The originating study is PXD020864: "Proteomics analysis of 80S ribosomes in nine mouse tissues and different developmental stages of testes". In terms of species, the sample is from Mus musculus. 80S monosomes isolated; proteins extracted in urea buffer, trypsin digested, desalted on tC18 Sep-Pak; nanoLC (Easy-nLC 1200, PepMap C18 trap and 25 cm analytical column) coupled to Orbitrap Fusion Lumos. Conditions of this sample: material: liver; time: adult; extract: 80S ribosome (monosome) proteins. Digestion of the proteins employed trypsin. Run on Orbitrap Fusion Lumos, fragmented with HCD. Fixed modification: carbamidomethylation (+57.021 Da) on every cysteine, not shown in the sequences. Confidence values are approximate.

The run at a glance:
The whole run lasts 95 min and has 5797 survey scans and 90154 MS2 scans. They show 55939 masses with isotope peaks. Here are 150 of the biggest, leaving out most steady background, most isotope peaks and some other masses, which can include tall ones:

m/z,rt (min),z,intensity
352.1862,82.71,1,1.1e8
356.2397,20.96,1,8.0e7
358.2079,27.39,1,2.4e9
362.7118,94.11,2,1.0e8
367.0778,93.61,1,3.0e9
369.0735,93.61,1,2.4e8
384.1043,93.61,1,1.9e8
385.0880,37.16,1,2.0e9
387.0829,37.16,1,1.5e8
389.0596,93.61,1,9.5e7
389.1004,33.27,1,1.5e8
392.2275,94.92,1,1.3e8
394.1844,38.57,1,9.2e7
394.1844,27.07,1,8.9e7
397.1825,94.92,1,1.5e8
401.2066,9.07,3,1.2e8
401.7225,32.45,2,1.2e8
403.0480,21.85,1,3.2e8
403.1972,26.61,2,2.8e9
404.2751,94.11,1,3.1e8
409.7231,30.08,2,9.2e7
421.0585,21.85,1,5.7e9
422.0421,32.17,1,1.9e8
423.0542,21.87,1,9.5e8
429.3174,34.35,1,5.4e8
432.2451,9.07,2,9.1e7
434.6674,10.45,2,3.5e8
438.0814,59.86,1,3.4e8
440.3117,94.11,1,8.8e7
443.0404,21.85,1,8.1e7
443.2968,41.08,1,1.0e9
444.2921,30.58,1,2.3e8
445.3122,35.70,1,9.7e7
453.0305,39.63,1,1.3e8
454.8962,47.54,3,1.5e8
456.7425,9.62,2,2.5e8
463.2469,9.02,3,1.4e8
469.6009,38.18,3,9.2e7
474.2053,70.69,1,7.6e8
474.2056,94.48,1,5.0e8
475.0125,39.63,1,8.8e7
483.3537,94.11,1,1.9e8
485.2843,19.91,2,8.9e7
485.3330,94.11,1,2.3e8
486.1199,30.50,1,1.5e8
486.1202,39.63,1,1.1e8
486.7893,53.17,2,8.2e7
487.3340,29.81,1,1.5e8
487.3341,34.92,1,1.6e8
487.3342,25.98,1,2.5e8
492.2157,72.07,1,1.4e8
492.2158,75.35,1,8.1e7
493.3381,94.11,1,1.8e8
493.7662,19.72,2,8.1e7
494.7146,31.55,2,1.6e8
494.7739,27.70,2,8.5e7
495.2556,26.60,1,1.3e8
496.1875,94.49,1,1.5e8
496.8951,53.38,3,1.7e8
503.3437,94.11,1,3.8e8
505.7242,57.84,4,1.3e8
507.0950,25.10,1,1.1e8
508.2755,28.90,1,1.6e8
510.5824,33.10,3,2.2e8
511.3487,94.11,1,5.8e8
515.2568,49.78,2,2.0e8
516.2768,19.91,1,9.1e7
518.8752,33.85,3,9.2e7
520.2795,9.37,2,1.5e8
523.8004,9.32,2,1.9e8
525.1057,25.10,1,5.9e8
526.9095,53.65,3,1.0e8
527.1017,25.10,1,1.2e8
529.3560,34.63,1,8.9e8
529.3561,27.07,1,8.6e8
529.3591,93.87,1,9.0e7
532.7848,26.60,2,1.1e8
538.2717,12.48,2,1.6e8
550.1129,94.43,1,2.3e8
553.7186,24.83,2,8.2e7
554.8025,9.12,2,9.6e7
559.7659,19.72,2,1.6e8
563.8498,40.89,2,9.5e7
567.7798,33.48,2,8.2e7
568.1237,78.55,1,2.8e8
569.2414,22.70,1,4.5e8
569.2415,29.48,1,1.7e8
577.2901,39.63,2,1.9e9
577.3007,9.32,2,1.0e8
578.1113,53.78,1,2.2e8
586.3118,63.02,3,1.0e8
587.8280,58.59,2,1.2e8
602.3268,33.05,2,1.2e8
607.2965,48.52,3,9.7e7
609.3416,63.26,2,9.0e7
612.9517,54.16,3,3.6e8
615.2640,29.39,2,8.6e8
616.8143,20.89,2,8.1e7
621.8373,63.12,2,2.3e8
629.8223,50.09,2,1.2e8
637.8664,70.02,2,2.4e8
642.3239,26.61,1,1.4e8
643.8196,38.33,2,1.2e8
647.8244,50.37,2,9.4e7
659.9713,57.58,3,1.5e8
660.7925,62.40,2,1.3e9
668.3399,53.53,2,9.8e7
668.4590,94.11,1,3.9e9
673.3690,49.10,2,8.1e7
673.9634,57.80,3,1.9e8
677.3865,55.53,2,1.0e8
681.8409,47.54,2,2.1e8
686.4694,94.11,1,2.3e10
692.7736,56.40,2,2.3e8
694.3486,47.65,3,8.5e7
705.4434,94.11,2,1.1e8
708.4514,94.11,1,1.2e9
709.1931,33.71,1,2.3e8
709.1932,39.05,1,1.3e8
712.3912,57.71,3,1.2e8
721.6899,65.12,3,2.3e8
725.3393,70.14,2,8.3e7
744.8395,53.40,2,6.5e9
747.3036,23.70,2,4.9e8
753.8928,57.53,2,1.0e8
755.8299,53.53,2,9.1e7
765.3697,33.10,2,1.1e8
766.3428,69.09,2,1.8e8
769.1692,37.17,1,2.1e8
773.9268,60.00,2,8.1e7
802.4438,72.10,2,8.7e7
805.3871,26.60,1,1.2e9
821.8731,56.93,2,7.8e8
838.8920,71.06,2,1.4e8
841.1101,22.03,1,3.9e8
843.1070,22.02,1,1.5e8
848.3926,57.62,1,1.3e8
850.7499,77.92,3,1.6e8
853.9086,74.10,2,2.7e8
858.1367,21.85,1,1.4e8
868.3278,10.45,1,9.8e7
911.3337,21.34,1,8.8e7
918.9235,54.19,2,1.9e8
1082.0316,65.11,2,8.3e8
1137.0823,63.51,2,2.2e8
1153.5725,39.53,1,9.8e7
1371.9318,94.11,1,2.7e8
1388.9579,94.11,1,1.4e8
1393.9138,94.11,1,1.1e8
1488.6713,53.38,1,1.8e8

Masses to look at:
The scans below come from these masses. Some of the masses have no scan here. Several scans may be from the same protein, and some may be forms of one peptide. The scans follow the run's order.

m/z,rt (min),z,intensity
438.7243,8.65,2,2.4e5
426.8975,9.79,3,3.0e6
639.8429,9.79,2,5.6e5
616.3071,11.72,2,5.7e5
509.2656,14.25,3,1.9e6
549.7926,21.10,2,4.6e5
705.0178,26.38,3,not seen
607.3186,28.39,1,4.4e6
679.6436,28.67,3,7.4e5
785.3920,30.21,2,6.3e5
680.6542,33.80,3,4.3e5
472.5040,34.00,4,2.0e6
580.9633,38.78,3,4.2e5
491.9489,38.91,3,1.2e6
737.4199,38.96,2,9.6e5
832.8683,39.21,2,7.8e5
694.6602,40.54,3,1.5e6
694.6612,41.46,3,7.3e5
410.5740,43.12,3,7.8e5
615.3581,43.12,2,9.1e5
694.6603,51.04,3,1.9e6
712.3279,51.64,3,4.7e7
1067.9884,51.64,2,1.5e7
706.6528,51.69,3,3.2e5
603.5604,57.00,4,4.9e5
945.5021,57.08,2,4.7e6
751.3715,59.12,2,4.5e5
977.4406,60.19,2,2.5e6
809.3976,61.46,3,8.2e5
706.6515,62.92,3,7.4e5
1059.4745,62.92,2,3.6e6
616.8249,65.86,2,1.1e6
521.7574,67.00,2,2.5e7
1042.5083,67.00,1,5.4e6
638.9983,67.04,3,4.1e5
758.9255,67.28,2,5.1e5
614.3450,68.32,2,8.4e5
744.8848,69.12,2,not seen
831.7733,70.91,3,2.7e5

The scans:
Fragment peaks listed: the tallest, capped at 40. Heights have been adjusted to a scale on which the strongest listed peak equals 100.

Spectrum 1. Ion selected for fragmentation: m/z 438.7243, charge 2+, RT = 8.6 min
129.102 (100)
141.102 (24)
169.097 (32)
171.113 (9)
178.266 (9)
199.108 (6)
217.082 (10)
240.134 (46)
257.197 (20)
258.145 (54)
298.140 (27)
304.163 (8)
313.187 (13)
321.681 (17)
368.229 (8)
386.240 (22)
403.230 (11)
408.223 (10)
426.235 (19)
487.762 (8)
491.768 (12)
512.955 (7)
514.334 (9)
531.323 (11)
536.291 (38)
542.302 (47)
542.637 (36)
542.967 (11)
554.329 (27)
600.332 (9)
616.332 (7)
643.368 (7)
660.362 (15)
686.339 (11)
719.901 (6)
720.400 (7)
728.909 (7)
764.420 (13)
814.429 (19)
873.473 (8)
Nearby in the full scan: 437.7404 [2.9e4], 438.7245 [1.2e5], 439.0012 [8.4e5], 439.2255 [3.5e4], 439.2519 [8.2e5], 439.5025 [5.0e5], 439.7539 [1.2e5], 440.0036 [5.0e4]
Rank 1: TDEKVER - highly likely
Source protein: Microsomal glutathione S-transferase 1 (Mgst1, Q91VS7)
Interpreted peaks:
mz,ion
217.082,b_2
304.163,y_2
321.681,y_5-H2O²⁺
403.230,y_3
531.323,y_4
660.362,y_5

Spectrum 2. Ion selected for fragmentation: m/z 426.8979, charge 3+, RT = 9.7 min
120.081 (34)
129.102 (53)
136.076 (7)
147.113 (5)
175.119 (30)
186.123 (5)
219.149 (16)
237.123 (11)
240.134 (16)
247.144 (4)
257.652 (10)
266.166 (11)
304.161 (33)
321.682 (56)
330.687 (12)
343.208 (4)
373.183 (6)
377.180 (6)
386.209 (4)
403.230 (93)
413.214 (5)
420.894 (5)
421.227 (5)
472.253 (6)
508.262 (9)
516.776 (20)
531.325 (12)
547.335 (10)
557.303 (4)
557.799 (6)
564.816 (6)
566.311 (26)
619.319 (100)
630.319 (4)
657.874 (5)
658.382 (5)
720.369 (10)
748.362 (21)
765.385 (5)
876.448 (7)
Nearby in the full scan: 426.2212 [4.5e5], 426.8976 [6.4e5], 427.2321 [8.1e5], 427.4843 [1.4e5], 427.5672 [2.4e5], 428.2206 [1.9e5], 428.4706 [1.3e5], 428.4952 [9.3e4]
Relative to scan 1, the neutral mass is about 402.24 Da heavier. Shared peaks include that scan's y_2, y_3 and y_4. Moved by the same mass: that scan's b_2 to 619.319 (b_5 here).
Rank 1: FVRTDEKVER - almost certain
Source protein: Microsomal glutathione S-transferase 1 (Mgst1, Q91VS7)
Interpreted peaks:
mz,ion
120.081,immonium F
175.119,y_1
219.149,a_2
247.144,b_2
257.652,y_4-NH3²⁺
266.166,y_4²⁺
304.161,y_2
321.682,y_5-H2O²⁺
330.687,y_5²⁺
373.183,internal RTD
403.230,y_3
420.894,precursor-H2O³⁺
421.227,precursor-NH3³⁺
472.253,internal VRTD
508.262,y_8-NH3²⁺
516.776,y_8²⁺
531.325,y_4
557.303,y_9-H2O²⁺
557.799,y_9-NH3²⁺
566.311,y_9²⁺
619.319,b_5
720.369,a_6
748.362,b_6

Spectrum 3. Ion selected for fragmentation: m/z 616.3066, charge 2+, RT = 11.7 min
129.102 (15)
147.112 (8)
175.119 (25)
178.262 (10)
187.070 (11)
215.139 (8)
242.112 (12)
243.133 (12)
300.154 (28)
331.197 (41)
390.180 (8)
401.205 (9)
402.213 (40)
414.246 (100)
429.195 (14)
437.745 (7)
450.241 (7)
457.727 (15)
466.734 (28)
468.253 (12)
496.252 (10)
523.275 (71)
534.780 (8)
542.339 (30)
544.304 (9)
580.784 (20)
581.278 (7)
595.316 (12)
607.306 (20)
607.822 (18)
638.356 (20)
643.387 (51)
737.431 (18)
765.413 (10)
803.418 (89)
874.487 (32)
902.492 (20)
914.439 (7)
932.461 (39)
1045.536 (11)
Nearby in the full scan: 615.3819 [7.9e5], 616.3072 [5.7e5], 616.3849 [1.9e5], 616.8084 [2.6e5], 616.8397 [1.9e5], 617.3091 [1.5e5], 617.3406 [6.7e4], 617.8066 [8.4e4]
Rank 1: ADLECTKPAAR - almost certain
Source protein: Complement C3 (C3, P01027)
Interpreted peaks:
mz,ion
175.119,y_1
187.070,b_2
215.139,internal LE-CO
243.133,internal LE
300.154,b_3
390.180,internal CTK
401.205,a_4
402.213,y_7²⁺
414.246,y_4
429.195,b_4
457.727,y_8-H2O²⁺
466.734,y_8²⁺
523.275,y_9²⁺
542.339,y_5
580.784,y_10²⁺
607.306,precursor-H2O²⁺
643.387,y_6
803.418,y_7
932.461,y_8
1045.536,y_9

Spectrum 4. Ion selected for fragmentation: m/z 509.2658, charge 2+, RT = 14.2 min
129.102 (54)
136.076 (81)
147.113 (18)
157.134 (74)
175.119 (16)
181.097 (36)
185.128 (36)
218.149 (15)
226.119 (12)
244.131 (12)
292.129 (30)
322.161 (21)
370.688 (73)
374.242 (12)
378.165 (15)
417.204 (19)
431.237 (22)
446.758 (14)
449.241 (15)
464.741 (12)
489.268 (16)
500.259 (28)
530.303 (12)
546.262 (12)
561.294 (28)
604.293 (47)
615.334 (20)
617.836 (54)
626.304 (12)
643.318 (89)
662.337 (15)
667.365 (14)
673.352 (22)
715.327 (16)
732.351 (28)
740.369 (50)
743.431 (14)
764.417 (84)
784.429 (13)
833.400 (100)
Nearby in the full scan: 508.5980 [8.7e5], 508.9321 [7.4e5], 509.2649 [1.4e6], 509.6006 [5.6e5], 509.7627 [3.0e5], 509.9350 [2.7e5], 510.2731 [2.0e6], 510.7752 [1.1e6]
Rank 1: ALTQDDGVAK - almost certain
Source protein: Complement C3 (C3, P01027)
Interpreted peaks:
mz,ion
129.102,y_1-H2O
147.113,y_1
157.134,a_2
185.128,b_2
218.149,y_2
374.242,y_4
417.204,y_8²⁺
464.741,y_9-H2O²⁺
489.268,y_5
500.259,precursor-H2O²⁺
604.293,y_6
715.327,y_7-NH3
732.351,y_7
833.400,y_8

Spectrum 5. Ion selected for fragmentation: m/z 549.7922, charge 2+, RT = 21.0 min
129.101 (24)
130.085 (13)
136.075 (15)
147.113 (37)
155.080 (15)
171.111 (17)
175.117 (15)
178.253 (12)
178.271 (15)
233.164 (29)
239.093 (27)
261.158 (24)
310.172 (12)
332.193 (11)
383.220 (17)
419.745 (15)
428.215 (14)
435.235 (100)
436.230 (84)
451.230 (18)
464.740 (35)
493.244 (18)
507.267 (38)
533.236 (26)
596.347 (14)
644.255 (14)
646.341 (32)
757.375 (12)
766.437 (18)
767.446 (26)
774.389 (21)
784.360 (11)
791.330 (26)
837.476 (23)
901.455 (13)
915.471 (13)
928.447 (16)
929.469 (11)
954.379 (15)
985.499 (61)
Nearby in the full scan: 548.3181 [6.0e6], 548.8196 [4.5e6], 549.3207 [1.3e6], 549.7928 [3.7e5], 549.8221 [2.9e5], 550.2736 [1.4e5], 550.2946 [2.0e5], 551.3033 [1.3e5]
Rank 1: LGGPQEEQIK - almost certain
Source protein: Transaldolase (Taldo1, Q93092)
Interpreted peaks:
mz,ion
129.101,y_1-H2O
130.085,y_1-NH3
147.113,y_1
155.080,internal GP
171.111,b_2
435.235,b_5-H2O
436.230,y_7²⁺
464.740,y_8²⁺
493.244,y_9²⁺
646.341,y_5
757.375,y_6-NH3
774.389,y_6
985.499,y_9

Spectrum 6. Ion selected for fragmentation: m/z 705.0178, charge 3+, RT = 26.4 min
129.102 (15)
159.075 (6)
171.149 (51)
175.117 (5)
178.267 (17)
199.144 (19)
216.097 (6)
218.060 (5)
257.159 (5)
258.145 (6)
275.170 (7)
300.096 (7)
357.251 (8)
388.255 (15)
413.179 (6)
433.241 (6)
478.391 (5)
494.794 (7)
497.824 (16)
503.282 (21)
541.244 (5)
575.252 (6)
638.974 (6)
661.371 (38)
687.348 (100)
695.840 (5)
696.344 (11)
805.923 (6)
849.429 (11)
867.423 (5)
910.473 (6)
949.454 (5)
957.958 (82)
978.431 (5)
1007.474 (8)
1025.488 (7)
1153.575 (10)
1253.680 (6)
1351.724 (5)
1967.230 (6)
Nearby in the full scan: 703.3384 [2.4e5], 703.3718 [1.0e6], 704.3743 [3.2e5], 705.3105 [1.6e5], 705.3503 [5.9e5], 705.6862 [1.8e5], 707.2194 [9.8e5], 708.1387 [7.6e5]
Rank 1: VVGCSCVVVKDYGKESQAK - highly likely
Source protein: Small ribosomal subunit protein eS12 (Rps12, P63323)
Interpreted peaks:
mz,ion
129.102,y_1-H2O
171.149,a_2
199.144,b_2
433.241,y_4
638.974,y_17³⁺
805.923,y_14²⁺
849.429,y_15²⁺
910.473,y_8
949.454,y_17-NH3²⁺
957.958,y_17²⁺
1025.488,y_9
1153.575,y_10
1351.724,y_12

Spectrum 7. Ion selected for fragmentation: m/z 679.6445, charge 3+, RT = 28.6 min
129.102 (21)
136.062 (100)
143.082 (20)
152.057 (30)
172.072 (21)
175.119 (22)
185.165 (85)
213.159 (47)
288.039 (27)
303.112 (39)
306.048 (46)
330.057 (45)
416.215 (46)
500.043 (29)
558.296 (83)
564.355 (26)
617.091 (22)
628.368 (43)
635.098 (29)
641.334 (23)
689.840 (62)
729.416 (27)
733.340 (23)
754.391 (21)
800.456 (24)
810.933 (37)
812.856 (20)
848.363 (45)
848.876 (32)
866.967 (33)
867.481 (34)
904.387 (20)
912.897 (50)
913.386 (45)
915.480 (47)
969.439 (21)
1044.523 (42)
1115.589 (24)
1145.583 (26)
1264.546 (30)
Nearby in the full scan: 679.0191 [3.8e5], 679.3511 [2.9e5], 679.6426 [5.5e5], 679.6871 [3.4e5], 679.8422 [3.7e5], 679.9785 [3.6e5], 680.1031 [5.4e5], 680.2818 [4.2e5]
Rank 1: VLEACSIACNKNTCPGDK - highly likely
Source protein: Serine hydroxymethyltransferase, cytosolic (Shmt1, P50431)
Interpreted peaks:
mz,ion
129.102,y_1-H2O
185.165,a_2
213.159,b_2
416.215,y_4
812.856,y_14²⁺
848.363,y_15²⁺
904.387,y_16-NH3²⁺
912.897,y_16²⁺
969.439,y_17²⁺
1264.546,y_11
Likely co-fragmented peptide: AAATEDATPAALEK [z=2] - b_2 143.082, y_6 628.368, y_7 729.416, y_8 800.456, y_9 915.480, y_10 1044.523

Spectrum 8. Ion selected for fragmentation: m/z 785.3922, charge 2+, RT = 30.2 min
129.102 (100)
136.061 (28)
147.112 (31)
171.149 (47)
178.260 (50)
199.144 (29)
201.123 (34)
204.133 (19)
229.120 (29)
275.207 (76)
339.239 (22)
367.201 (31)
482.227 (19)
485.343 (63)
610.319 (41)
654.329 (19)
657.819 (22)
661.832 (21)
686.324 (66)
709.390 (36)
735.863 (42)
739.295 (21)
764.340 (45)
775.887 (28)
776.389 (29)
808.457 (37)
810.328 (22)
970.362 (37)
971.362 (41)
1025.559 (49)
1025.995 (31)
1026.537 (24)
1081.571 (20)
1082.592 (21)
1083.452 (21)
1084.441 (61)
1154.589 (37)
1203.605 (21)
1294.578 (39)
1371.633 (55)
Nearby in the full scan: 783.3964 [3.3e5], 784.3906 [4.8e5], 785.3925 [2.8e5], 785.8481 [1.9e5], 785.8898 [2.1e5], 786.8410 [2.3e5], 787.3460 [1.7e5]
Against scan 6, the neutral mass is about 543.26 Da lighter. Recurring here: that scan's b_2. Shifted by that mass, divided by the ion's charge: scan 6's y_8 to 367.201 (y_3 here), y_9 to 482.227 (y_4 here), y_10 to 610.319 (y_5 here), y_12 to 808.457 (y_7 here), y_17²⁺ to 686.324 (y_12²⁺ here).
Rank 1: VVGCSCVVVKDYGK - almost certain
Source protein: Small ribosomal subunit protein eS12 (Rps12, P63323)
Interpreted peaks:
mz,ion
129.102,y_1-H2O
147.112,y_1
171.149,a_2
199.144,b_2
204.133,y_2
367.201,y_3
482.227,y_4
610.319,y_5
657.819,y_11²⁺
686.324,y_12²⁺
709.390,y_6
735.863,y_13²⁺
776.389,precursor-H2O²⁺
808.457,y_7
1154.589,y_10
1203.605,b_11
1371.633,y_12

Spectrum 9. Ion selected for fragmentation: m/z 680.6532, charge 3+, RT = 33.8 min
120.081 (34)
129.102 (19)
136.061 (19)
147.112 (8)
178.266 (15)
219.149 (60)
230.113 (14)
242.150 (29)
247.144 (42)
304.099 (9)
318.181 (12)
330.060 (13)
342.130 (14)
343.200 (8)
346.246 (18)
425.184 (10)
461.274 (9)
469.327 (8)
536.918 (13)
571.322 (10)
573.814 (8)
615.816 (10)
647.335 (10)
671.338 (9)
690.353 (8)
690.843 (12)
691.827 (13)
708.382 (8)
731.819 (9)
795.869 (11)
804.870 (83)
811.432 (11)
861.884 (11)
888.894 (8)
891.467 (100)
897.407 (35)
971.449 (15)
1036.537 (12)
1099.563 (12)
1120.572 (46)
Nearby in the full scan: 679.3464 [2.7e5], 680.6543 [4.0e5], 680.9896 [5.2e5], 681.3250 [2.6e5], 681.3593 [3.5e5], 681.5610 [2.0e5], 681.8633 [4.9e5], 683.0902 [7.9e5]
Rank 1: VFANPEDCAGFGKGEN[Deamidated]AKK - almost certain
Source protein: Microsomal glutathione S-transferase 1 (Mgst1, Q91VS7)
Interpreted peaks:
mz,ion
120.081,immonium F
129.102,y_1-H2O
147.112,y_1
219.149,a_2
247.144,b_2
318.181,b_3
342.130,internal PED
346.246,y_3
461.274,y_4
647.335,y_6
691.827,y_13²⁺
795.869,y_15-H2O²⁺
804.870,y_15²⁺
861.884,y_16²⁺
888.894,y_17-NH3²⁺
897.407,y_17²⁺
1036.537,y_10

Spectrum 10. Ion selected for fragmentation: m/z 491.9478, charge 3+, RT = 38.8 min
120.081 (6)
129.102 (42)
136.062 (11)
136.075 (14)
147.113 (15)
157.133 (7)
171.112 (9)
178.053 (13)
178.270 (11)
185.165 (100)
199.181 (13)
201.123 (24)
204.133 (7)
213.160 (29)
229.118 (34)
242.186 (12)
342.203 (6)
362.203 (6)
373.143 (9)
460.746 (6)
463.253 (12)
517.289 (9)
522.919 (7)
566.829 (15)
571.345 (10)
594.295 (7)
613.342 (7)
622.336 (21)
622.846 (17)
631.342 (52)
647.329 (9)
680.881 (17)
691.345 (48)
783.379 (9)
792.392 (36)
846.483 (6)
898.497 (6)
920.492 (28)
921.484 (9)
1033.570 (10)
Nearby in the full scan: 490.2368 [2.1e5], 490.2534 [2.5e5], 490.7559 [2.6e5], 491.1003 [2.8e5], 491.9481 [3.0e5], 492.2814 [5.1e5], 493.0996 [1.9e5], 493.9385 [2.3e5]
Rank 1: LVEVIKTPMTSQK - almost certain
Source protein: Hydroxyacyl-coenzyme A dehydrogenase, mitochondrial (Hadh, Q61425)
Interpreted peaks:
mz,ion
129.102,y_1-H2O
147.113,y_1
185.165,a_2
201.123,internal VE-CO
213.160,b_2
229.118,internal VE
242.186,internal IK
342.203,b_3
362.203,y_3
460.746,y_8²⁺
463.253,y_4
517.289,y_9²⁺
566.829,y_10²⁺
594.295,y_5
622.336,y_11-H2O²⁺
631.342,y_11²⁺
680.881,y_12²⁺
691.345,y_6
792.392,y_7
920.492,y_8
1033.570,y_9

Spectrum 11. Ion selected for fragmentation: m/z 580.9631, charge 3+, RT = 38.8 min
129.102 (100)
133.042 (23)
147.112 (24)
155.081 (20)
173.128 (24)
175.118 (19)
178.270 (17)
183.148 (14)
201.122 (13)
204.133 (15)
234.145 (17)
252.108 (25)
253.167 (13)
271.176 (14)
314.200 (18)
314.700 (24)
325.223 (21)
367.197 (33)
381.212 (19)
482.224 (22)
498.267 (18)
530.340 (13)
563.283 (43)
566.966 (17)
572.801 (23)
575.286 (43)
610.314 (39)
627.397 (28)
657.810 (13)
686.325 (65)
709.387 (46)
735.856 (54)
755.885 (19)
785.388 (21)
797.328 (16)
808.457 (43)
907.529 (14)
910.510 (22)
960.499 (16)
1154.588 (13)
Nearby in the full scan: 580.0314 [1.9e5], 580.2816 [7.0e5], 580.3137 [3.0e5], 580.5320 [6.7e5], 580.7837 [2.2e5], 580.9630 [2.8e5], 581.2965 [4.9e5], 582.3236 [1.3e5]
Against scan 8, this peptide measures about 171.10 Da heavier. Shared peaks include that scan's y_4, y_5, y_6, y_7, y_10, y_11²⁺, y_12²⁺ and y_13²⁺.
Rank 1: [Carbamyl]-KVVGCSCVVVKDYGK - about even; or K[Carbamyl]VVGCSCVVVKDYGK - less likely
Same sequence; the site is what is uncertain.
Source protein: Small ribosomal subunit protein eS12 (Rps12, P63323)
Interpreted peaks (first sequence):
mz,ion
129.102,y_1-H2O
133.042,immonium C(cam)
147.112,y_1
204.133,y_2
253.167,b_2-H2O
271.176,b_2
367.197,y_3
482.224,y_4
575.286,precursor-NH3³⁺
610.314,y_5
657.810,y_11²⁺
686.325,y_12²⁺
709.387,y_6
735.856,y_13²⁺
785.388,y_14²⁺
808.457,y_7
907.529,y_8
1154.588,y_10

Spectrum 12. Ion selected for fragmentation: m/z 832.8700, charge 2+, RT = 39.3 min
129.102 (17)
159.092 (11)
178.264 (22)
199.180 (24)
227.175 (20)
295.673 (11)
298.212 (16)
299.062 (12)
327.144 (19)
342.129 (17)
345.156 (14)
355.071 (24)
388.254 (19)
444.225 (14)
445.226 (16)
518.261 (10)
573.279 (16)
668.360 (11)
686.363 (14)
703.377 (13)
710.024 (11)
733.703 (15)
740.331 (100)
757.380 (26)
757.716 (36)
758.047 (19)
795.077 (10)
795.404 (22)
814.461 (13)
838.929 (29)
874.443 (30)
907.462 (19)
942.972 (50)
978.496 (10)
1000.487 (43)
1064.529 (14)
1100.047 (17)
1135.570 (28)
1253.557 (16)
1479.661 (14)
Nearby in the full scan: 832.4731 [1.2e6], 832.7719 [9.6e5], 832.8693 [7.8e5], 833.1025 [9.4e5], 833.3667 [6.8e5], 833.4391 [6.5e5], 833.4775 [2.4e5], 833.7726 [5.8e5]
Rank 1: ANPEDCAGFGKGENAK - highly likely
Source protein: Microsomal glutathione S-transferase 1 (Mgst1, Q91VS7)
Interpreted peaks:
mz,ion
129.102,y_1-H2O
342.129,internal PED
445.226,y_9-H2O²⁺
518.261,y_5
703.377,y_7
740.331,y_14²⁺
907.462,y_9
978.496,y_10
1253.557,y_12
1479.661,y_14

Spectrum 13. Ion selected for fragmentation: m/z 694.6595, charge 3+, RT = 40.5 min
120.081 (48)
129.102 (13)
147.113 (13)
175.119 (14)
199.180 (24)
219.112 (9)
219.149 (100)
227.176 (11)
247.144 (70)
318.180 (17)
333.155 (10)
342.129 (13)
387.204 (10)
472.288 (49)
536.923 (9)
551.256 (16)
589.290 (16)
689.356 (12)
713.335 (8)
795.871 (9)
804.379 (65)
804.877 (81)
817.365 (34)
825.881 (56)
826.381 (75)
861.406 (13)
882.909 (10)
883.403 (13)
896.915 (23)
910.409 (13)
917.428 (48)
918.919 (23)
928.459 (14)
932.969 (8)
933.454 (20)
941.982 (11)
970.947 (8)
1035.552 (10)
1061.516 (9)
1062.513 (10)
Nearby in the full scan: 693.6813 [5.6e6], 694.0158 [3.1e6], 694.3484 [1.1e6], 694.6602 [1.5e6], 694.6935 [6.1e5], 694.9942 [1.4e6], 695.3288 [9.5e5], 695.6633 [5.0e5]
Rank 1: VFANPEDCAGFGKGENAK[Carbamyl]K - less likely
Source protein: Microsomal glutathione S-transferase 1 (Mgst1, Q91VS7), if the peptide is right
Interpreted peaks:
mz,ion
120.081,immonium F
129.102,y_1-H2O
147.113,y_1
219.149,a_2
247.144,b_2
318.180,b_3
333.155,internal FAN
342.129,internal PED
689.356,y_6
817.365,y_15-NH3²⁺
825.881,y_15²⁺
826.381,y_15²⁺+i
882.909,y_16²⁺
883.403,y_16²⁺+i

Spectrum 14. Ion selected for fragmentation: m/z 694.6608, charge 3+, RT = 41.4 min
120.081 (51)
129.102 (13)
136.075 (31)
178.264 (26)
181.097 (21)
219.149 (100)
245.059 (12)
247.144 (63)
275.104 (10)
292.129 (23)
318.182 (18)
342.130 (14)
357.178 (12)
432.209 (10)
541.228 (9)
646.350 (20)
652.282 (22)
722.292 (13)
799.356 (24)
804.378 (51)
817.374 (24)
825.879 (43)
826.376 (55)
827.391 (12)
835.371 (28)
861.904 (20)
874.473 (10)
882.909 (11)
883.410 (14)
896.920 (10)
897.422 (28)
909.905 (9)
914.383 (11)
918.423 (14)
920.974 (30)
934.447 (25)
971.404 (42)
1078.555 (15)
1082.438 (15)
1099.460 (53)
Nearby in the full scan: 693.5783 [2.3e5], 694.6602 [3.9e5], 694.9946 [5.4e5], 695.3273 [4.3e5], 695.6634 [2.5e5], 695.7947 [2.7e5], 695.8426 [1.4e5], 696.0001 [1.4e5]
Rank 1: VFANPEDCAGFGK[Carbamyl]GENAKK - less likely
Source protein: Microsomal glutathione S-transferase 1 (Mgst1, Q91VS7), if the peptide is right
Interpreted peaks:
mz,ion
120.081,immonium F
129.102,y_1-H2O
219.149,a_2
247.144,b_2
318.182,b_3
342.130,internal PED
646.350,y_6
817.374,y_15-NH3²⁺
825.879,y_15²⁺
826.376,y_15²⁺+i
874.473,y_8
882.909,y_16²⁺
883.410,y_16²⁺+i
909.905,y_17-NH3²⁺
918.423,y_17²⁺
1078.555,y_10

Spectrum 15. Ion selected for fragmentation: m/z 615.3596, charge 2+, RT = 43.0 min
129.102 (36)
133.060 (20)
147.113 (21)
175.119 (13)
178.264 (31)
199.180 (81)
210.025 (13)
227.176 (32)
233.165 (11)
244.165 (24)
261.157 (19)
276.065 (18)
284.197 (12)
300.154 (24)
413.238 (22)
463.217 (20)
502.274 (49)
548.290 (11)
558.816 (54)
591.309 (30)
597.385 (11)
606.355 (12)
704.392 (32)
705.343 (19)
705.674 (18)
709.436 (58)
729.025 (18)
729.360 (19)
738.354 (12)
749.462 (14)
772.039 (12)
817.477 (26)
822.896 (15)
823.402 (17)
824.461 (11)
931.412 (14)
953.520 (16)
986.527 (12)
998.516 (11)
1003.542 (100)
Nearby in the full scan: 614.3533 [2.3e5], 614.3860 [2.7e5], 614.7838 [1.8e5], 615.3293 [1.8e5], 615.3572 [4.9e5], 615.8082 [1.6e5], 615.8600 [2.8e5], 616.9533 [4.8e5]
Rank 1: LLGELLKDNSK - almost certain
Source protein: Transaldolase (Taldo1, Q93092)
Interpreted peaks:
mz,ion
129.102,y_1-H2O
147.113,y_1
199.180,a_2
227.176,b_2
284.197,b_3
300.154,internal LGE
413.238,b_4
463.217,y_4
502.274,y_9²⁺
558.816,y_10²⁺
591.309,y_5
606.355,precursor-H2O²⁺
704.392,y_6
817.477,y_7
1003.542,y_9

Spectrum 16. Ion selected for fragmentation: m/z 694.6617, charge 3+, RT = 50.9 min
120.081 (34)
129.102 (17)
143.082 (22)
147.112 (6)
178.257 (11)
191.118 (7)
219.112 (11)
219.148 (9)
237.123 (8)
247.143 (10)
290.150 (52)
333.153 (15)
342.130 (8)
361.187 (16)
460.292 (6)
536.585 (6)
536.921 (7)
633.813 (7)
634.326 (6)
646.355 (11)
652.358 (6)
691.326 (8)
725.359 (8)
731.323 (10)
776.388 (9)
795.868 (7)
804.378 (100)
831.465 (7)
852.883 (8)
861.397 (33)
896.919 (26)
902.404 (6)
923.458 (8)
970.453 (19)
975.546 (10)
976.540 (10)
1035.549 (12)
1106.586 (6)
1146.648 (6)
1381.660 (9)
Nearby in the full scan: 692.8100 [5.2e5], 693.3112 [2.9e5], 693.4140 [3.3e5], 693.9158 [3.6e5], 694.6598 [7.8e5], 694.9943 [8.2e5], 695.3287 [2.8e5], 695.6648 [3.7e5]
Rank 1: [Carbamyl]-VFANPEDCAGFGKGENAKK - highly likely
Source protein: Microsomal glutathione S-transferase 1 (Mgst1, Q91VS7)
Interpreted peaks:
mz,ion
120.081,immonium F
129.102,y_1-H2O
143.082,b_1
147.112,y_1
191.118,internal FA-CO
219.112,internal FA
290.150,b_2
333.153,internal FAN
342.130,internal PED
361.187,b_3
460.292,y_4
633.813,y_12²⁺
646.355,y_6
691.326,y_13²⁺
795.868,y_15-NH3²⁺
804.378,y_15²⁺
831.465,y_8
852.883,y_16-NH3²⁺
861.397,y_16²⁺
896.919,y_17²⁺
970.453,y_18²⁺
1035.549,y_10
1106.586,y_11
1381.660,y_13

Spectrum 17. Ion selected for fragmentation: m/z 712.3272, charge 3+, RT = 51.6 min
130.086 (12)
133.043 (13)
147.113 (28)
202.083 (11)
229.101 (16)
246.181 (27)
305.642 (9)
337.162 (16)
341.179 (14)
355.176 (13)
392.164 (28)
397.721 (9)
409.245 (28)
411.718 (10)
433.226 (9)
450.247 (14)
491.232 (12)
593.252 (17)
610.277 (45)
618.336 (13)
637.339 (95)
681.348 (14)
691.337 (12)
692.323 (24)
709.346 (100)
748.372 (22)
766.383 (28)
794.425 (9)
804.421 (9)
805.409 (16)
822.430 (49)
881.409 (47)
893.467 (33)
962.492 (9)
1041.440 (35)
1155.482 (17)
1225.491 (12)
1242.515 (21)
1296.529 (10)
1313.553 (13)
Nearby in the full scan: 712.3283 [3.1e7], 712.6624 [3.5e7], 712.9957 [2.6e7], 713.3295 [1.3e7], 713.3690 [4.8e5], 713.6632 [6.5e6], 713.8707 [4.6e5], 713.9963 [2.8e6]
Rank 1: QAHLCVLASNCDEPMYVK - almost certain
Source protein: Small ribosomal subunit protein eS12 (Rps12, P63323)
Interpreted peaks:
mz,ion
130.086,y_1-NH3
133.043,immonium C(cam)
147.113,y_1
202.083,internal SN
229.101,internal PM
246.181,y_2
305.642,b_5²⁺
337.162,b_3
355.176,b_6²⁺
392.164,internal PMY
409.245,y_3
411.718,b_7²⁺
450.247,b_4
491.232,internal PMYV
593.252,b_5-NH3
610.277,b_5
637.339,y_5
681.348,a_6
691.337,b_6-H2O
692.323,b_6-NH3
709.346,b_6
748.372,y_6-H2O
766.383,y_6
804.421,b_7-H2O
805.409,b_7-NH3
822.430,b_7
881.409,y_7
893.467,b_8
962.492,b_9-H2O
1041.440,y_8
1155.482,y_9
1225.491,y_10-NH3
1242.515,y_10
1296.529,y_11-NH3
1313.553,y_11

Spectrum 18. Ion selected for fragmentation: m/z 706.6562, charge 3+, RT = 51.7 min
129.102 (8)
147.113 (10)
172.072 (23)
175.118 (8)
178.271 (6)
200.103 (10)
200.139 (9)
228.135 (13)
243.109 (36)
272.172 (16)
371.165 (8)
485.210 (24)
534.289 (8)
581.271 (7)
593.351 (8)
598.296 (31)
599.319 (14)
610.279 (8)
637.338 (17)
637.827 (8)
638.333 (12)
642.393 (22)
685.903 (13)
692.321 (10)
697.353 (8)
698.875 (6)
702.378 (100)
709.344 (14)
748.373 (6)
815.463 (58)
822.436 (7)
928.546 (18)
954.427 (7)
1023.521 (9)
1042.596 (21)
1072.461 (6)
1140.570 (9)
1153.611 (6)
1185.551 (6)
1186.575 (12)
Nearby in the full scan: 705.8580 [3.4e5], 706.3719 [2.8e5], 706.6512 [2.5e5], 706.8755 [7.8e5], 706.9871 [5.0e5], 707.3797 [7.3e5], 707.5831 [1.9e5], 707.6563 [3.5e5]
Rank 1: QAHLCVLASN[Ammonia-loss]CDEPMYVK - less likely
Source protein: Small ribosomal subunit protein eS12 (Rps12, P63323), if the peptide is right
Interpreted peaks:
mz,ion
129.102,y_1-H2O
147.113,y_1
200.103,b_2
610.279,b_5
637.338,y_5
692.321,b_6-NH3
709.344,b_6
748.373,y_6-H2O
822.436,b_7

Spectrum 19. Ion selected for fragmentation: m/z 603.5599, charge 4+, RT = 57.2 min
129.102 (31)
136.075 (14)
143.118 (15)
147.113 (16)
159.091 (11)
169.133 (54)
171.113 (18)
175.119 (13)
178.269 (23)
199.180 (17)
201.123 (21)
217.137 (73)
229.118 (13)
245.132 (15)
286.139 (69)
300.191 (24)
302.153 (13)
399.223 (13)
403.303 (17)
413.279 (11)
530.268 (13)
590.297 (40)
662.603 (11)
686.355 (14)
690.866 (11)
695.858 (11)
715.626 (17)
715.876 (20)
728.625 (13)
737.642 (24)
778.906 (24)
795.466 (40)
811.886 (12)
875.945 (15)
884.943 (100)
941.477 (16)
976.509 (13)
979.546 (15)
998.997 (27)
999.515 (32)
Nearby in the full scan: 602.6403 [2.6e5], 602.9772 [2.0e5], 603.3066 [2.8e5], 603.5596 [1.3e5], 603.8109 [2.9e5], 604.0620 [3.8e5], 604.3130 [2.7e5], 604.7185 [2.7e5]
Rank 1: IMGLDLPDGGHLTHGFMTDKKK - highly likely
Source protein: Serine hydroxymethyltransferase, cytosolic (Shmt1, P50431)
Interpreted peaks:
mz,ion
129.102,y_1-H2O
147.113,y_1
217.137,a_2
245.132,b_2
286.139,internal GLD
302.153,b_3
399.223,internal GLDL
403.303,y_3
530.268,b_5
590.297,y_16³⁺
778.906,y_14²⁺
875.945,y_16-H2O²⁺
884.943,y_16²⁺
941.477,y_17²⁺
998.997,y_18²⁺

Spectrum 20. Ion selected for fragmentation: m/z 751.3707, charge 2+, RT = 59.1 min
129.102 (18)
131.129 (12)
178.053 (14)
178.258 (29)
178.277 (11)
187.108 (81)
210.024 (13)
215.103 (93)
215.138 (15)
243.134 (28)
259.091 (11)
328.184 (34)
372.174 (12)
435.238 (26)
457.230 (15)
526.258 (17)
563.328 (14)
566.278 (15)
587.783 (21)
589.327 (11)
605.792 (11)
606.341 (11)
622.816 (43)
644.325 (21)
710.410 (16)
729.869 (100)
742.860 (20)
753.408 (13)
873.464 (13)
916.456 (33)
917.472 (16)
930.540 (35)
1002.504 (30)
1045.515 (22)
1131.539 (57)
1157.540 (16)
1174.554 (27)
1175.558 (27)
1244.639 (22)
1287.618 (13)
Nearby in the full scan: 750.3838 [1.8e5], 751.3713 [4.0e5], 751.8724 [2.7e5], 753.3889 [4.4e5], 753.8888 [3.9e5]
Rank 1: DVIEEYFK[Carbamyl]CKK - highly likely
Source protein: Small ribosomal subunit protein eS12 (Rps12, P63323)
Interpreted peaks:
mz,ion
129.102,y_1-H2O
187.108,a_2
215.103,b_2
215.138,internal IE-CO
243.134,internal IE
259.091,internal EE
328.184,b_3
372.174,internal IEE
435.238,y_3
457.230,b_4
587.783,y_8²⁺
606.341,y_4
644.325,y_9²⁺
742.860,precursor-NH3²⁺
753.408,y_5
1045.515,y_7
1157.540,y_8-NH3
1174.554,y_8
1175.558,y_8+i

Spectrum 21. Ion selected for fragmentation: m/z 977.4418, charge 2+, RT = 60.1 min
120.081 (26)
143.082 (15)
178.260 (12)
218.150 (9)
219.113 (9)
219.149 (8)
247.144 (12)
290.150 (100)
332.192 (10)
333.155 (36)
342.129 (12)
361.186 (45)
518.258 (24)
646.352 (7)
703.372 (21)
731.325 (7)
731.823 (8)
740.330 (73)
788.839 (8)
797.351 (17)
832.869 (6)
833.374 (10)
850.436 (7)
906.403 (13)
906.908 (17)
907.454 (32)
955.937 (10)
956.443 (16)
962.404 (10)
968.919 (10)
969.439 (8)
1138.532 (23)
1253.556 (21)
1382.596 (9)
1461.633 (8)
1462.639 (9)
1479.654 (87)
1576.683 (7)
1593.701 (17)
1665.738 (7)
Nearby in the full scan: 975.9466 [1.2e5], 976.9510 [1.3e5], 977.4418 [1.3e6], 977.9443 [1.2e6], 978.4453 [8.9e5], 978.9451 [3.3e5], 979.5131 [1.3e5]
Compared with scan 16, this peptide measures about 128.09 Da lighter. The peaks in common include scan 16's b_1, b_2 and b_3. Shifted by that mass: that scan's y_4 to 332.192 (y_3 here), y_6 to 518.258 (y_5 here), y_8 to 703.372 (y_7 here), y_10 to 907.454 (y_9 here), y_13 to 1253.556 (y_12 here).
Rank 1: [Carbamyl]-VFANPEDCAGFGKGENAK - highly likely
Source protein: Microsomal glutathione S-transferase 1 (Mgst1, Q91VS7)
Interpreted peaks:
mz,ion
120.081,immonium F
143.082,b_1
218.150,y_2
219.113,internal FA
290.150,b_2
332.192,y_3
333.155,internal FAN
342.129,internal PED
361.186,b_3
518.258,y_5
646.352,y_6
703.372,y_7
731.325,y_14-H2O²⁺
731.823,y_14-NH3²⁺
740.330,y_14²⁺
788.839,y_15-NH3²⁺
797.351,y_15²⁺
832.869,y_16²⁺
833.374,y_16²⁺+i
850.436,y_8
906.403,y_17²⁺
906.908,y_17²⁺+i
907.454,y_9
968.919,precursor-NH3²⁺
1138.532,y_11
1253.556,y_12
1382.596,y_13
1461.633,y_14-H2O
1462.639,y_14-H2O+i
1479.654,y_14
1593.701,y_15

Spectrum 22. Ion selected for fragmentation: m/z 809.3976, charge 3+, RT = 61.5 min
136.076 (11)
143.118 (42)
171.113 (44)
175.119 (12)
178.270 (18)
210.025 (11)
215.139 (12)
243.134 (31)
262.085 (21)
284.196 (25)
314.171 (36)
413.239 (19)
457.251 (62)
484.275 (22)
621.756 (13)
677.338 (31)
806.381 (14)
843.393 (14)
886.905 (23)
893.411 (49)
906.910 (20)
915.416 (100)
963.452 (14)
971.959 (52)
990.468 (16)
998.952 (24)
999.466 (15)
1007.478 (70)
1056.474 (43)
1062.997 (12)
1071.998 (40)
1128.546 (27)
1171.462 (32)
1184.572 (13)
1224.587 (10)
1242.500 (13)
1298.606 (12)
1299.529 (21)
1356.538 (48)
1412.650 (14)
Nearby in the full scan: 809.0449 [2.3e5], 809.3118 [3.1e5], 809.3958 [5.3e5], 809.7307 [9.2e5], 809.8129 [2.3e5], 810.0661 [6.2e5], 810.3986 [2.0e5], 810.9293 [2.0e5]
Rank 1: AVLEALGSCLNNKYSEGYPGQR - almost certain
Source protein: Serine hydroxymethyltransferase, cytosolic (Shmt1, P50431)
Interpreted peaks:
mz,ion
136.076,immonium Y
143.118,a_2
171.113,b_2
175.119,y_1
215.139,internal LE-CO
243.134,internal LE
284.196,b_3
314.171,internal LEA
413.239,b_4
457.251,y_4
484.275,b_5
677.338,y_6
806.381,y_7
843.393,y_14²⁺
886.905,y_15²⁺
893.411,y_8
906.910,y_16-NH3²⁺
915.416,y_16²⁺
963.452,y_17-NH3²⁺
971.959,y_17²⁺
998.952,y_18-NH3²⁺
1007.478,y_18²⁺
1056.474,y_9
1062.997,y_19-H2O²⁺
1071.998,y_19²⁺
1128.546,y_20²⁺
1184.572,y_10
1298.606,y_11
1412.650,y_12

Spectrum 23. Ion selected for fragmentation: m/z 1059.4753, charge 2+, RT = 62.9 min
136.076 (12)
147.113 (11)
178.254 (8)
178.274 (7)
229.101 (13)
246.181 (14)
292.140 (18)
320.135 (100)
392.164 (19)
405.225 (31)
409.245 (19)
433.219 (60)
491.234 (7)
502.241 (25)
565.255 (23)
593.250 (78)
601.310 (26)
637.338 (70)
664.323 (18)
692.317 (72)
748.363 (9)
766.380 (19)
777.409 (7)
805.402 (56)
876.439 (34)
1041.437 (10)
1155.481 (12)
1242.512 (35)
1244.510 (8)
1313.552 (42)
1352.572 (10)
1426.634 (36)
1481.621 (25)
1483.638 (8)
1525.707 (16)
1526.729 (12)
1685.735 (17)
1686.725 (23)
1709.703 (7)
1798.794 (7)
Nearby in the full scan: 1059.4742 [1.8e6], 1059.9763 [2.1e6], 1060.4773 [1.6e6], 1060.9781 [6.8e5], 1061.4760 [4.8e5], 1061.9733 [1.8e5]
Relative to scan 17, the neutral mass is about 17.02 Da lighter. Shared peaks include that scan's y_2, y_3, y_5, y_6, y_8, y_9, y_10 and y_11. Moved by the same mass: scan 17's b_3 to 320.135, b_4 to 433.219, b_5 to 593.250, b_6 to 692.317, b_7 to 805.402.
Rank 1: [Gln->pyro-Glu]-QAHLCVLASNCDEPMYVK - almost certain
Source protein: Small ribosomal subunit protein eS12 (Rps12, P63323)
Interpreted peaks:
mz,ion
136.076,immonium Y
147.113,y_1
229.101,internal PM
246.181,y_2
292.140,a_3
320.135,b_3
392.164,internal PMY
405.225,a_4
409.245,y_3
433.219,b_4
491.234,internal PMYV
565.255,a_5
593.250,b_5
637.338,y_5
664.323,a_6
692.317,b_6
748.363,y_6-H2O
766.380,y_6
777.409,a_7
805.402,b_7
876.439,b_8
1041.437,y_8
1155.481,y_9
1242.512,y_10
1313.552,y_11
1352.572,b_12
1426.634,y_12
1481.621,b_13
1525.707,y_13
1685.735,y_14
1686.725,y_14+i
1709.703,b_15

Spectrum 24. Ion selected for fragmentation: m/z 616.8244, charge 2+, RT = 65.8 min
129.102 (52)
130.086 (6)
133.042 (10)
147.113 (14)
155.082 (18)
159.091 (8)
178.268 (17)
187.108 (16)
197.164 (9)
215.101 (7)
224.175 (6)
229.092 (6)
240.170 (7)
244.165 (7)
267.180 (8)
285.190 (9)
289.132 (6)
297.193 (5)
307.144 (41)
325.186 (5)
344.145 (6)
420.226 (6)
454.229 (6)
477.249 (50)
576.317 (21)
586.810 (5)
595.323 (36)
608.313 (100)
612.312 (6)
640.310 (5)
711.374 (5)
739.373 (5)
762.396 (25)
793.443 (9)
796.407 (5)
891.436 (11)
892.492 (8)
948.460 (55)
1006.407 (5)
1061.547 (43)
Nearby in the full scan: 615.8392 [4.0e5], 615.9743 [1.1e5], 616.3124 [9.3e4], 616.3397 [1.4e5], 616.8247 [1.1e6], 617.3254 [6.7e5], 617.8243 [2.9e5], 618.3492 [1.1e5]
Rank 1: [Carbamyl]-KLGEWVGLCK - highly likely
Source protein: Small ribosomal subunit protein eS12 (Rps12, P63323)
Interpreted peaks:
mz,ion
129.102,y_1-H2O
130.086,y_1-NH3
133.042,immonium C(cam)
147.113,y_1
159.091,immonium W
267.180,b_2-H2O
285.190,b_2
289.132,y_2-H2O
307.144,y_2
325.186,b_3-NH3
420.226,y_3
454.229,b_4-NH3
477.249,y_4
576.317,y_5
608.313,precursor-NH3²⁺
640.310,b_5-NH3
739.373,b_6-NH3
762.396,y_6
891.436,y_7
948.460,y_8
1061.547,y_9

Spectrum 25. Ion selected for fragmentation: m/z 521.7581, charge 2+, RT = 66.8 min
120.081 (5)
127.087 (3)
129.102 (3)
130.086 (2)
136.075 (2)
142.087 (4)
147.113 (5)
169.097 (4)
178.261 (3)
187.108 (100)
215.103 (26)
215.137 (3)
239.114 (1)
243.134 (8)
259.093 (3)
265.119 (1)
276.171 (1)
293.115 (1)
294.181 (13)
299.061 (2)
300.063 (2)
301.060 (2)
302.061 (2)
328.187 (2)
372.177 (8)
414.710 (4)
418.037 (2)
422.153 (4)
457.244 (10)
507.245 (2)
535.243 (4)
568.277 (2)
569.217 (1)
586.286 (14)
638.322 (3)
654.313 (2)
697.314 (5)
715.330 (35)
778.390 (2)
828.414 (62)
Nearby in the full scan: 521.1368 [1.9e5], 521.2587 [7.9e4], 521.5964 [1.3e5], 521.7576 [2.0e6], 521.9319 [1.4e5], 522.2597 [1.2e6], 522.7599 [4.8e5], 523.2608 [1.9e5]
Compared with scan 20, this peptide measures about 459.23 Da lighter. Shared peaks include scan 20's b_2 and b_3. Shifted by that mass, divided by the ion's charge: that scan's y_4 to 147.113 (y_1 here), y_5 to 294.181 (y_2 here), y_7 to 586.286 (y_4 here), y_8 to 715.330 (y_5 here), y_9²⁺ to 414.710 (y_6²⁺ here).
Rank 1: DVIEEYFK - almost certain
Source protein: Small ribosomal subunit protein eS12 (Rps12, P63323)
Interpreted peaks:
mz,ion
120.081,immonium F
129.102,y_1-H2O
130.086,y_1-NH3
136.075,immonium Y
147.113,y_1
187.108,a_2
215.103,b_2
215.137,internal IE-CO
243.134,internal IE
259.093,internal EE
265.119,internal EY-CO
276.171,y_2-H2O
293.115,internal EY
294.181,y_2
328.187,b_3
372.177,internal IEE
414.710,y_6²⁺
422.153,internal EEY
457.244,y_3
535.243,internal IEEY
568.277,y_4-H2O
586.286,y_4
697.314,y_5-H2O
715.330,y_5
828.414,y_6

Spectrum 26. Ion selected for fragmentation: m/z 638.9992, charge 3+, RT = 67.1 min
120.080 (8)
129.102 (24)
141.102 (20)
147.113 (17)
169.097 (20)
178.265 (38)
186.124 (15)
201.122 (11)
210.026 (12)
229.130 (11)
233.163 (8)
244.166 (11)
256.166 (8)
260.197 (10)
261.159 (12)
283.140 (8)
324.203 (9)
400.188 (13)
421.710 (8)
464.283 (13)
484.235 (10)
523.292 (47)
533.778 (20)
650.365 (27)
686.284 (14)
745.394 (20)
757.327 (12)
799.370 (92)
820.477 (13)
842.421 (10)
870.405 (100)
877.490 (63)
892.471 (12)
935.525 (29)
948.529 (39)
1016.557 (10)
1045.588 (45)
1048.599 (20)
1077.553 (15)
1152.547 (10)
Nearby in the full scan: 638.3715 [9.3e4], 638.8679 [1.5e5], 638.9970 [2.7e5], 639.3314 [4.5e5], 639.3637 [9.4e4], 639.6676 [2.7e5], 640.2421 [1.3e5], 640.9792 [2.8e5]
Rank 1: INRGQDDAPAGGIWGFIK - almost certain
Source protein: Protein PRRC1 (Prrc1, Q3UPH1)
Interpreted peaks:
mz,ion
120.080,immonium F
129.102,y_1-H2O
141.102,internal AP-CO
147.113,y_1
169.097,internal AP
233.163,internal FI-CO
260.197,y_2
261.159,internal FI
283.140,internal PAGG
400.188,b_7²⁺
464.283,y_4
484.235,b_9²⁺
523.292,y_10²⁺
650.365,y_5
799.370,b_7
820.477,y_7
870.405,b_8
877.490,y_8
948.529,y_9
1045.588,y_10
1152.547,b_12

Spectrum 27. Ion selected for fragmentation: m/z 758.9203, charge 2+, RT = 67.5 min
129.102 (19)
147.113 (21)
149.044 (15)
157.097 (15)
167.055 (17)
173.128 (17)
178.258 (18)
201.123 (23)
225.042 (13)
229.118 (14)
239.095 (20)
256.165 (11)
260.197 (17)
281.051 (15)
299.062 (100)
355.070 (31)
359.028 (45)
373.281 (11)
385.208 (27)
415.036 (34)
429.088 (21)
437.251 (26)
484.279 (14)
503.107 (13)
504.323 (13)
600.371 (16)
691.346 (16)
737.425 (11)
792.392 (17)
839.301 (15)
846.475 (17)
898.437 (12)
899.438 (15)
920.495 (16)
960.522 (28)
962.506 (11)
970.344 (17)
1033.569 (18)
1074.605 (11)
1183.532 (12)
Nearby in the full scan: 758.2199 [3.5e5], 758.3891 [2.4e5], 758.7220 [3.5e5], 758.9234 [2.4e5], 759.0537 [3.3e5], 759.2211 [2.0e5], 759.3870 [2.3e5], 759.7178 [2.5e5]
Relative to scan 10, the neutral mass is about 43.00 Da heavier. The peaks in common include that scan's y_1, y_6, y_7, y_8 and y_9. Shifted by that mass: scan 10's b_2 to 256.165, b_3 to 385.208.
Rank 1: [Carbamyl]-LVEVIKTPMTSQK - highly likely
Source protein: Hydroxyacyl-coenzyme A dehydrogenase, mitochondrial (Hadh, Q61425)
Interpreted peaks:
mz,ion
129.102,a_1
147.113,y_1
157.097,b_1
256.165,b_2
385.208,b_3
484.279,b_4
691.346,y_6
792.392,y_7
920.495,y_8
1033.569,y_9

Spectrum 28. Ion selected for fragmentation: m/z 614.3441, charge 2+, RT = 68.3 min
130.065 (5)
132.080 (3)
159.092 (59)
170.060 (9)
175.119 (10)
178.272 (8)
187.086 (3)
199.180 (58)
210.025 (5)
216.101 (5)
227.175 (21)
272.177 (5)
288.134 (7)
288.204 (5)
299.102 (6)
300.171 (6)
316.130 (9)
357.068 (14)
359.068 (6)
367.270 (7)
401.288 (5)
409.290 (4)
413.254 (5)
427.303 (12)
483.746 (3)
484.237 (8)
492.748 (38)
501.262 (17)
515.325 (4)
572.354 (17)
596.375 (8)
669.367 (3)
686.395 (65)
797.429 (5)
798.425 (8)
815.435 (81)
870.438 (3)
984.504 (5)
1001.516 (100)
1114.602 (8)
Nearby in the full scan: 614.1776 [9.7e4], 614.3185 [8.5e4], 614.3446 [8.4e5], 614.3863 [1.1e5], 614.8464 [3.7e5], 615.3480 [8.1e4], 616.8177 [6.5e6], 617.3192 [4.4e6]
Rank 1: LLWENGNLLR - almost certain
Source protein: Complement C3 (C3, P01027)
Interpreted peaks:
mz,ion
159.092,immonium W
175.119,y_1
199.180,a_2
227.175,b_2
272.177,internal LW-CO
288.134,internal WE-CO
288.204,y_2
300.171,internal LW
316.130,internal WE
401.288,y_3
413.254,b_3
492.748,y_8-NH3²⁺
501.262,y_8²⁺
515.325,y_4
572.354,y_5
669.367,y_6-NH3
686.395,y_6
797.429,y_7-H2O
815.435,y_7
1001.516,y_8
1114.602,y_9

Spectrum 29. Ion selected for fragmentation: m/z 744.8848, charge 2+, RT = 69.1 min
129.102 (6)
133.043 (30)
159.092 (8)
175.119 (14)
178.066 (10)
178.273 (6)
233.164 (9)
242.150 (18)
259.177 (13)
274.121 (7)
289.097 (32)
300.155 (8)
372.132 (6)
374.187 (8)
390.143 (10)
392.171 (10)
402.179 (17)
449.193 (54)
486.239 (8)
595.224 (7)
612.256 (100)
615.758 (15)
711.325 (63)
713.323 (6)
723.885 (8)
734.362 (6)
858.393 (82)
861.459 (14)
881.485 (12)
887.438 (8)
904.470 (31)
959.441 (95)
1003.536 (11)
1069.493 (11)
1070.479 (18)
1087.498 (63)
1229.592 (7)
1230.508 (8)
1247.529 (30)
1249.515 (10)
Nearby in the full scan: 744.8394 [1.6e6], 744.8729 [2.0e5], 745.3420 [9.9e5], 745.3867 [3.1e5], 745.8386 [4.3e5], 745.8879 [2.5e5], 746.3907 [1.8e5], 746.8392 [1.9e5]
Rank 1: LGEWVGLCK[Carbamyl]IDR - about even
Source protein: Small ribosomal subunit protein eS12 (Rps12, P63323), if the peptide is right
Interpreted peaks:
mz,ion
133.043,immonium C(cam)
159.092,immonium W
175.119,y_1
300.155,b_3
486.239,b_4
734.362,y_5
887.438,y_7-NH3
904.470,y_7
1003.536,y_8

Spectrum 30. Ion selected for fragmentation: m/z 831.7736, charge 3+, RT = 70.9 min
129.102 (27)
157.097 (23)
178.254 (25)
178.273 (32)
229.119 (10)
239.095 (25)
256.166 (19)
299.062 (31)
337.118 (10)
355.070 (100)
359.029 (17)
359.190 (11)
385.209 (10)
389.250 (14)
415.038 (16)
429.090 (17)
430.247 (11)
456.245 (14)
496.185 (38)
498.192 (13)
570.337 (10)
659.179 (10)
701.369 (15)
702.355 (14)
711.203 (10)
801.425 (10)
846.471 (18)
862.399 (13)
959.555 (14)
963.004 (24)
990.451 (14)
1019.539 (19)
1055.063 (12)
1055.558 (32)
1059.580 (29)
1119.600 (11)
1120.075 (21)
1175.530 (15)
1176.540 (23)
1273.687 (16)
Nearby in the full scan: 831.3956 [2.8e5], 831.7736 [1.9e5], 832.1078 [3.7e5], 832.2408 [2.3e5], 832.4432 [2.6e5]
Rank 1: [Carbamyl]-LVEALCAEHQINLIKVDDNKK - less likely
Source protein: Small ribosomal subunit protein eS12 (Rps12, P63323), if the peptide is right
Interpreted peaks:
mz,ion
129.102,a_1
157.097,b_1
256.166,b_2
385.209,b_3
389.250,y_3
456.245,b_4
846.471,y_7
959.555,y_8
963.004,y_16²⁺
1019.539,y_17²⁺
1055.063,y_18²⁺
1119.600,y_19²⁺
1176.540,b_10-H2O

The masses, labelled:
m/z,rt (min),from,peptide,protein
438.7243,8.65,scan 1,TDEKVER,Mgst1
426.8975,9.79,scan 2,FVRTDEKVER,Mgst1
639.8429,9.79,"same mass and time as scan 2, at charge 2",FVRTDEKVER,Mgst1
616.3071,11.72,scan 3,ADLECTKPAAR,C3
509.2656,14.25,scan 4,ALTQDDGVAK,C3
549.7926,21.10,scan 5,LGGPQEEQIK,Taldo1
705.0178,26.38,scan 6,VVGCSCVVVKDYGKESQAK,Rps12
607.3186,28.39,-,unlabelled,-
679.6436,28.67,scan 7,VLEACSIACNKNTCPGDK,Shmt1
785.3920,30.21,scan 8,VVGCSCVVVKDYGK,Rps12
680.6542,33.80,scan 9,VFANPEDCAGFGKGEN[Deamidated]AKK,Mgst1
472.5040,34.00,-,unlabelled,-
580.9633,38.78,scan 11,[Carbamyl]-KVVGCSCVVVKDYGK (site uncertain),Rps12
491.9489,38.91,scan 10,LVEVIKTPMTSQK,Hadh
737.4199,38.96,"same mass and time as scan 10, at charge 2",LVEVIKTPMTSQK,Hadh
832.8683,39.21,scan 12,ANPEDCAGFGKGENAK,Mgst1
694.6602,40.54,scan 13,VFANPEDCAGFGKGENAK[Carbamyl]K (only a guess),"Mgst1, if the peptide is right"
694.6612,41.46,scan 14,VFANPEDCAGFGK[Carbamyl]GENAKK (only a guess),"Mgst1, if the peptide is right"
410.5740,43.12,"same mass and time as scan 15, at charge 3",LLGELLKDNSK,Taldo1
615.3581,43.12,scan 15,LLGELLKDNSK,Taldo1
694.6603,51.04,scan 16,[Carbamyl]-VFANPEDCAGFGKGENAKK,Mgst1
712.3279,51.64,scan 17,QAHLCVLASNCDEPMYVK,Rps12
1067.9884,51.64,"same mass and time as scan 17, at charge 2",QAHLCVLASNCDEPMYVK,Rps12
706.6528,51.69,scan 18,QAHLCVLASN[Ammonia-loss]CDEPMYVK (only a guess),"Rps12, if the peptide is right"
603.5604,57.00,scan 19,IMGLDLPDGGHLTHGFMTDKKK,Shmt1
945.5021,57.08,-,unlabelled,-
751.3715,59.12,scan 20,DVIEEYFK[Carbamyl]CKK,Rps12
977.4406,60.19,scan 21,[Carbamyl]-VFANPEDCAGFGKGENAK,Mgst1
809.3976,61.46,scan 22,AVLEALGSCLNNKYSEGYPGQR,Shmt1
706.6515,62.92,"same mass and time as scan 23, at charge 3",[Gln->pyro-Glu]-QAHLCVLASNCDEPMYVK,Rps12
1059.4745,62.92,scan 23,[Gln->pyro-Glu]-QAHLCVLASNCDEPMYVK,Rps12
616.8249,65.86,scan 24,[Carbamyl]-KLGEWVGLCK,Rps12
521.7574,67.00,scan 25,DVIEEYFK,Rps12
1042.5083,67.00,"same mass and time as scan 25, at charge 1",DVIEEYFK,Rps12
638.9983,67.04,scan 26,INRGQDDAPAGGIWGFIK,Prrc1
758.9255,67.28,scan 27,[Carbamyl]-LVEVIKTPMTSQK,Hadh
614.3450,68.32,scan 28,LLWENGNLLR,C3
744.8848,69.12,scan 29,LGEWVGLCK[Carbamyl]IDR (only a guess),"Rps12, if the peptide is right"
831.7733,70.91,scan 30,[Carbamyl]-LVEALCAEHQINLIKVDDNKK (only a guess),"Rps12, if the peptide is right"

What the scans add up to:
- Scans 1, 2, 9, 12, 16 and 21: 5 peptides of Microsomal glutathione S-transferase 1 (Mgst1, Q91VS7). These scans cover residues 43-71 of its 155 residues. Scans 13 and 14 may belong here too.
- Scans 3, 4 and 28: 3 peptides of Complement C3 (C3, P01027). These scans cover residues 399-408, 657-667 and 1311-1320 of its 1663 residues.
- Scans 5 and 15: 2 peptides of Transaldolase (Taldo1, Q93092). These scans cover residues 72-81 and 259-269 of its 337 residues.
- Scans 6, 8, 11, 17, 20, 23, 24 and 25: 7 peptides of Small ribosomal subunit protein eS12 (Rps12, P63323). These scans cover residues 46-63, 84-93 and 102-132 of its 132 residues. Scans 18, 29 and 30 may belong here too.
- Scans 7, 19 and 22: 3 peptides of Serine hydroxymethyltransferase, cytosolic (Shmt1, P50431). These scans cover residues 54-75, 132-153 and 370-387 of its 478 residues.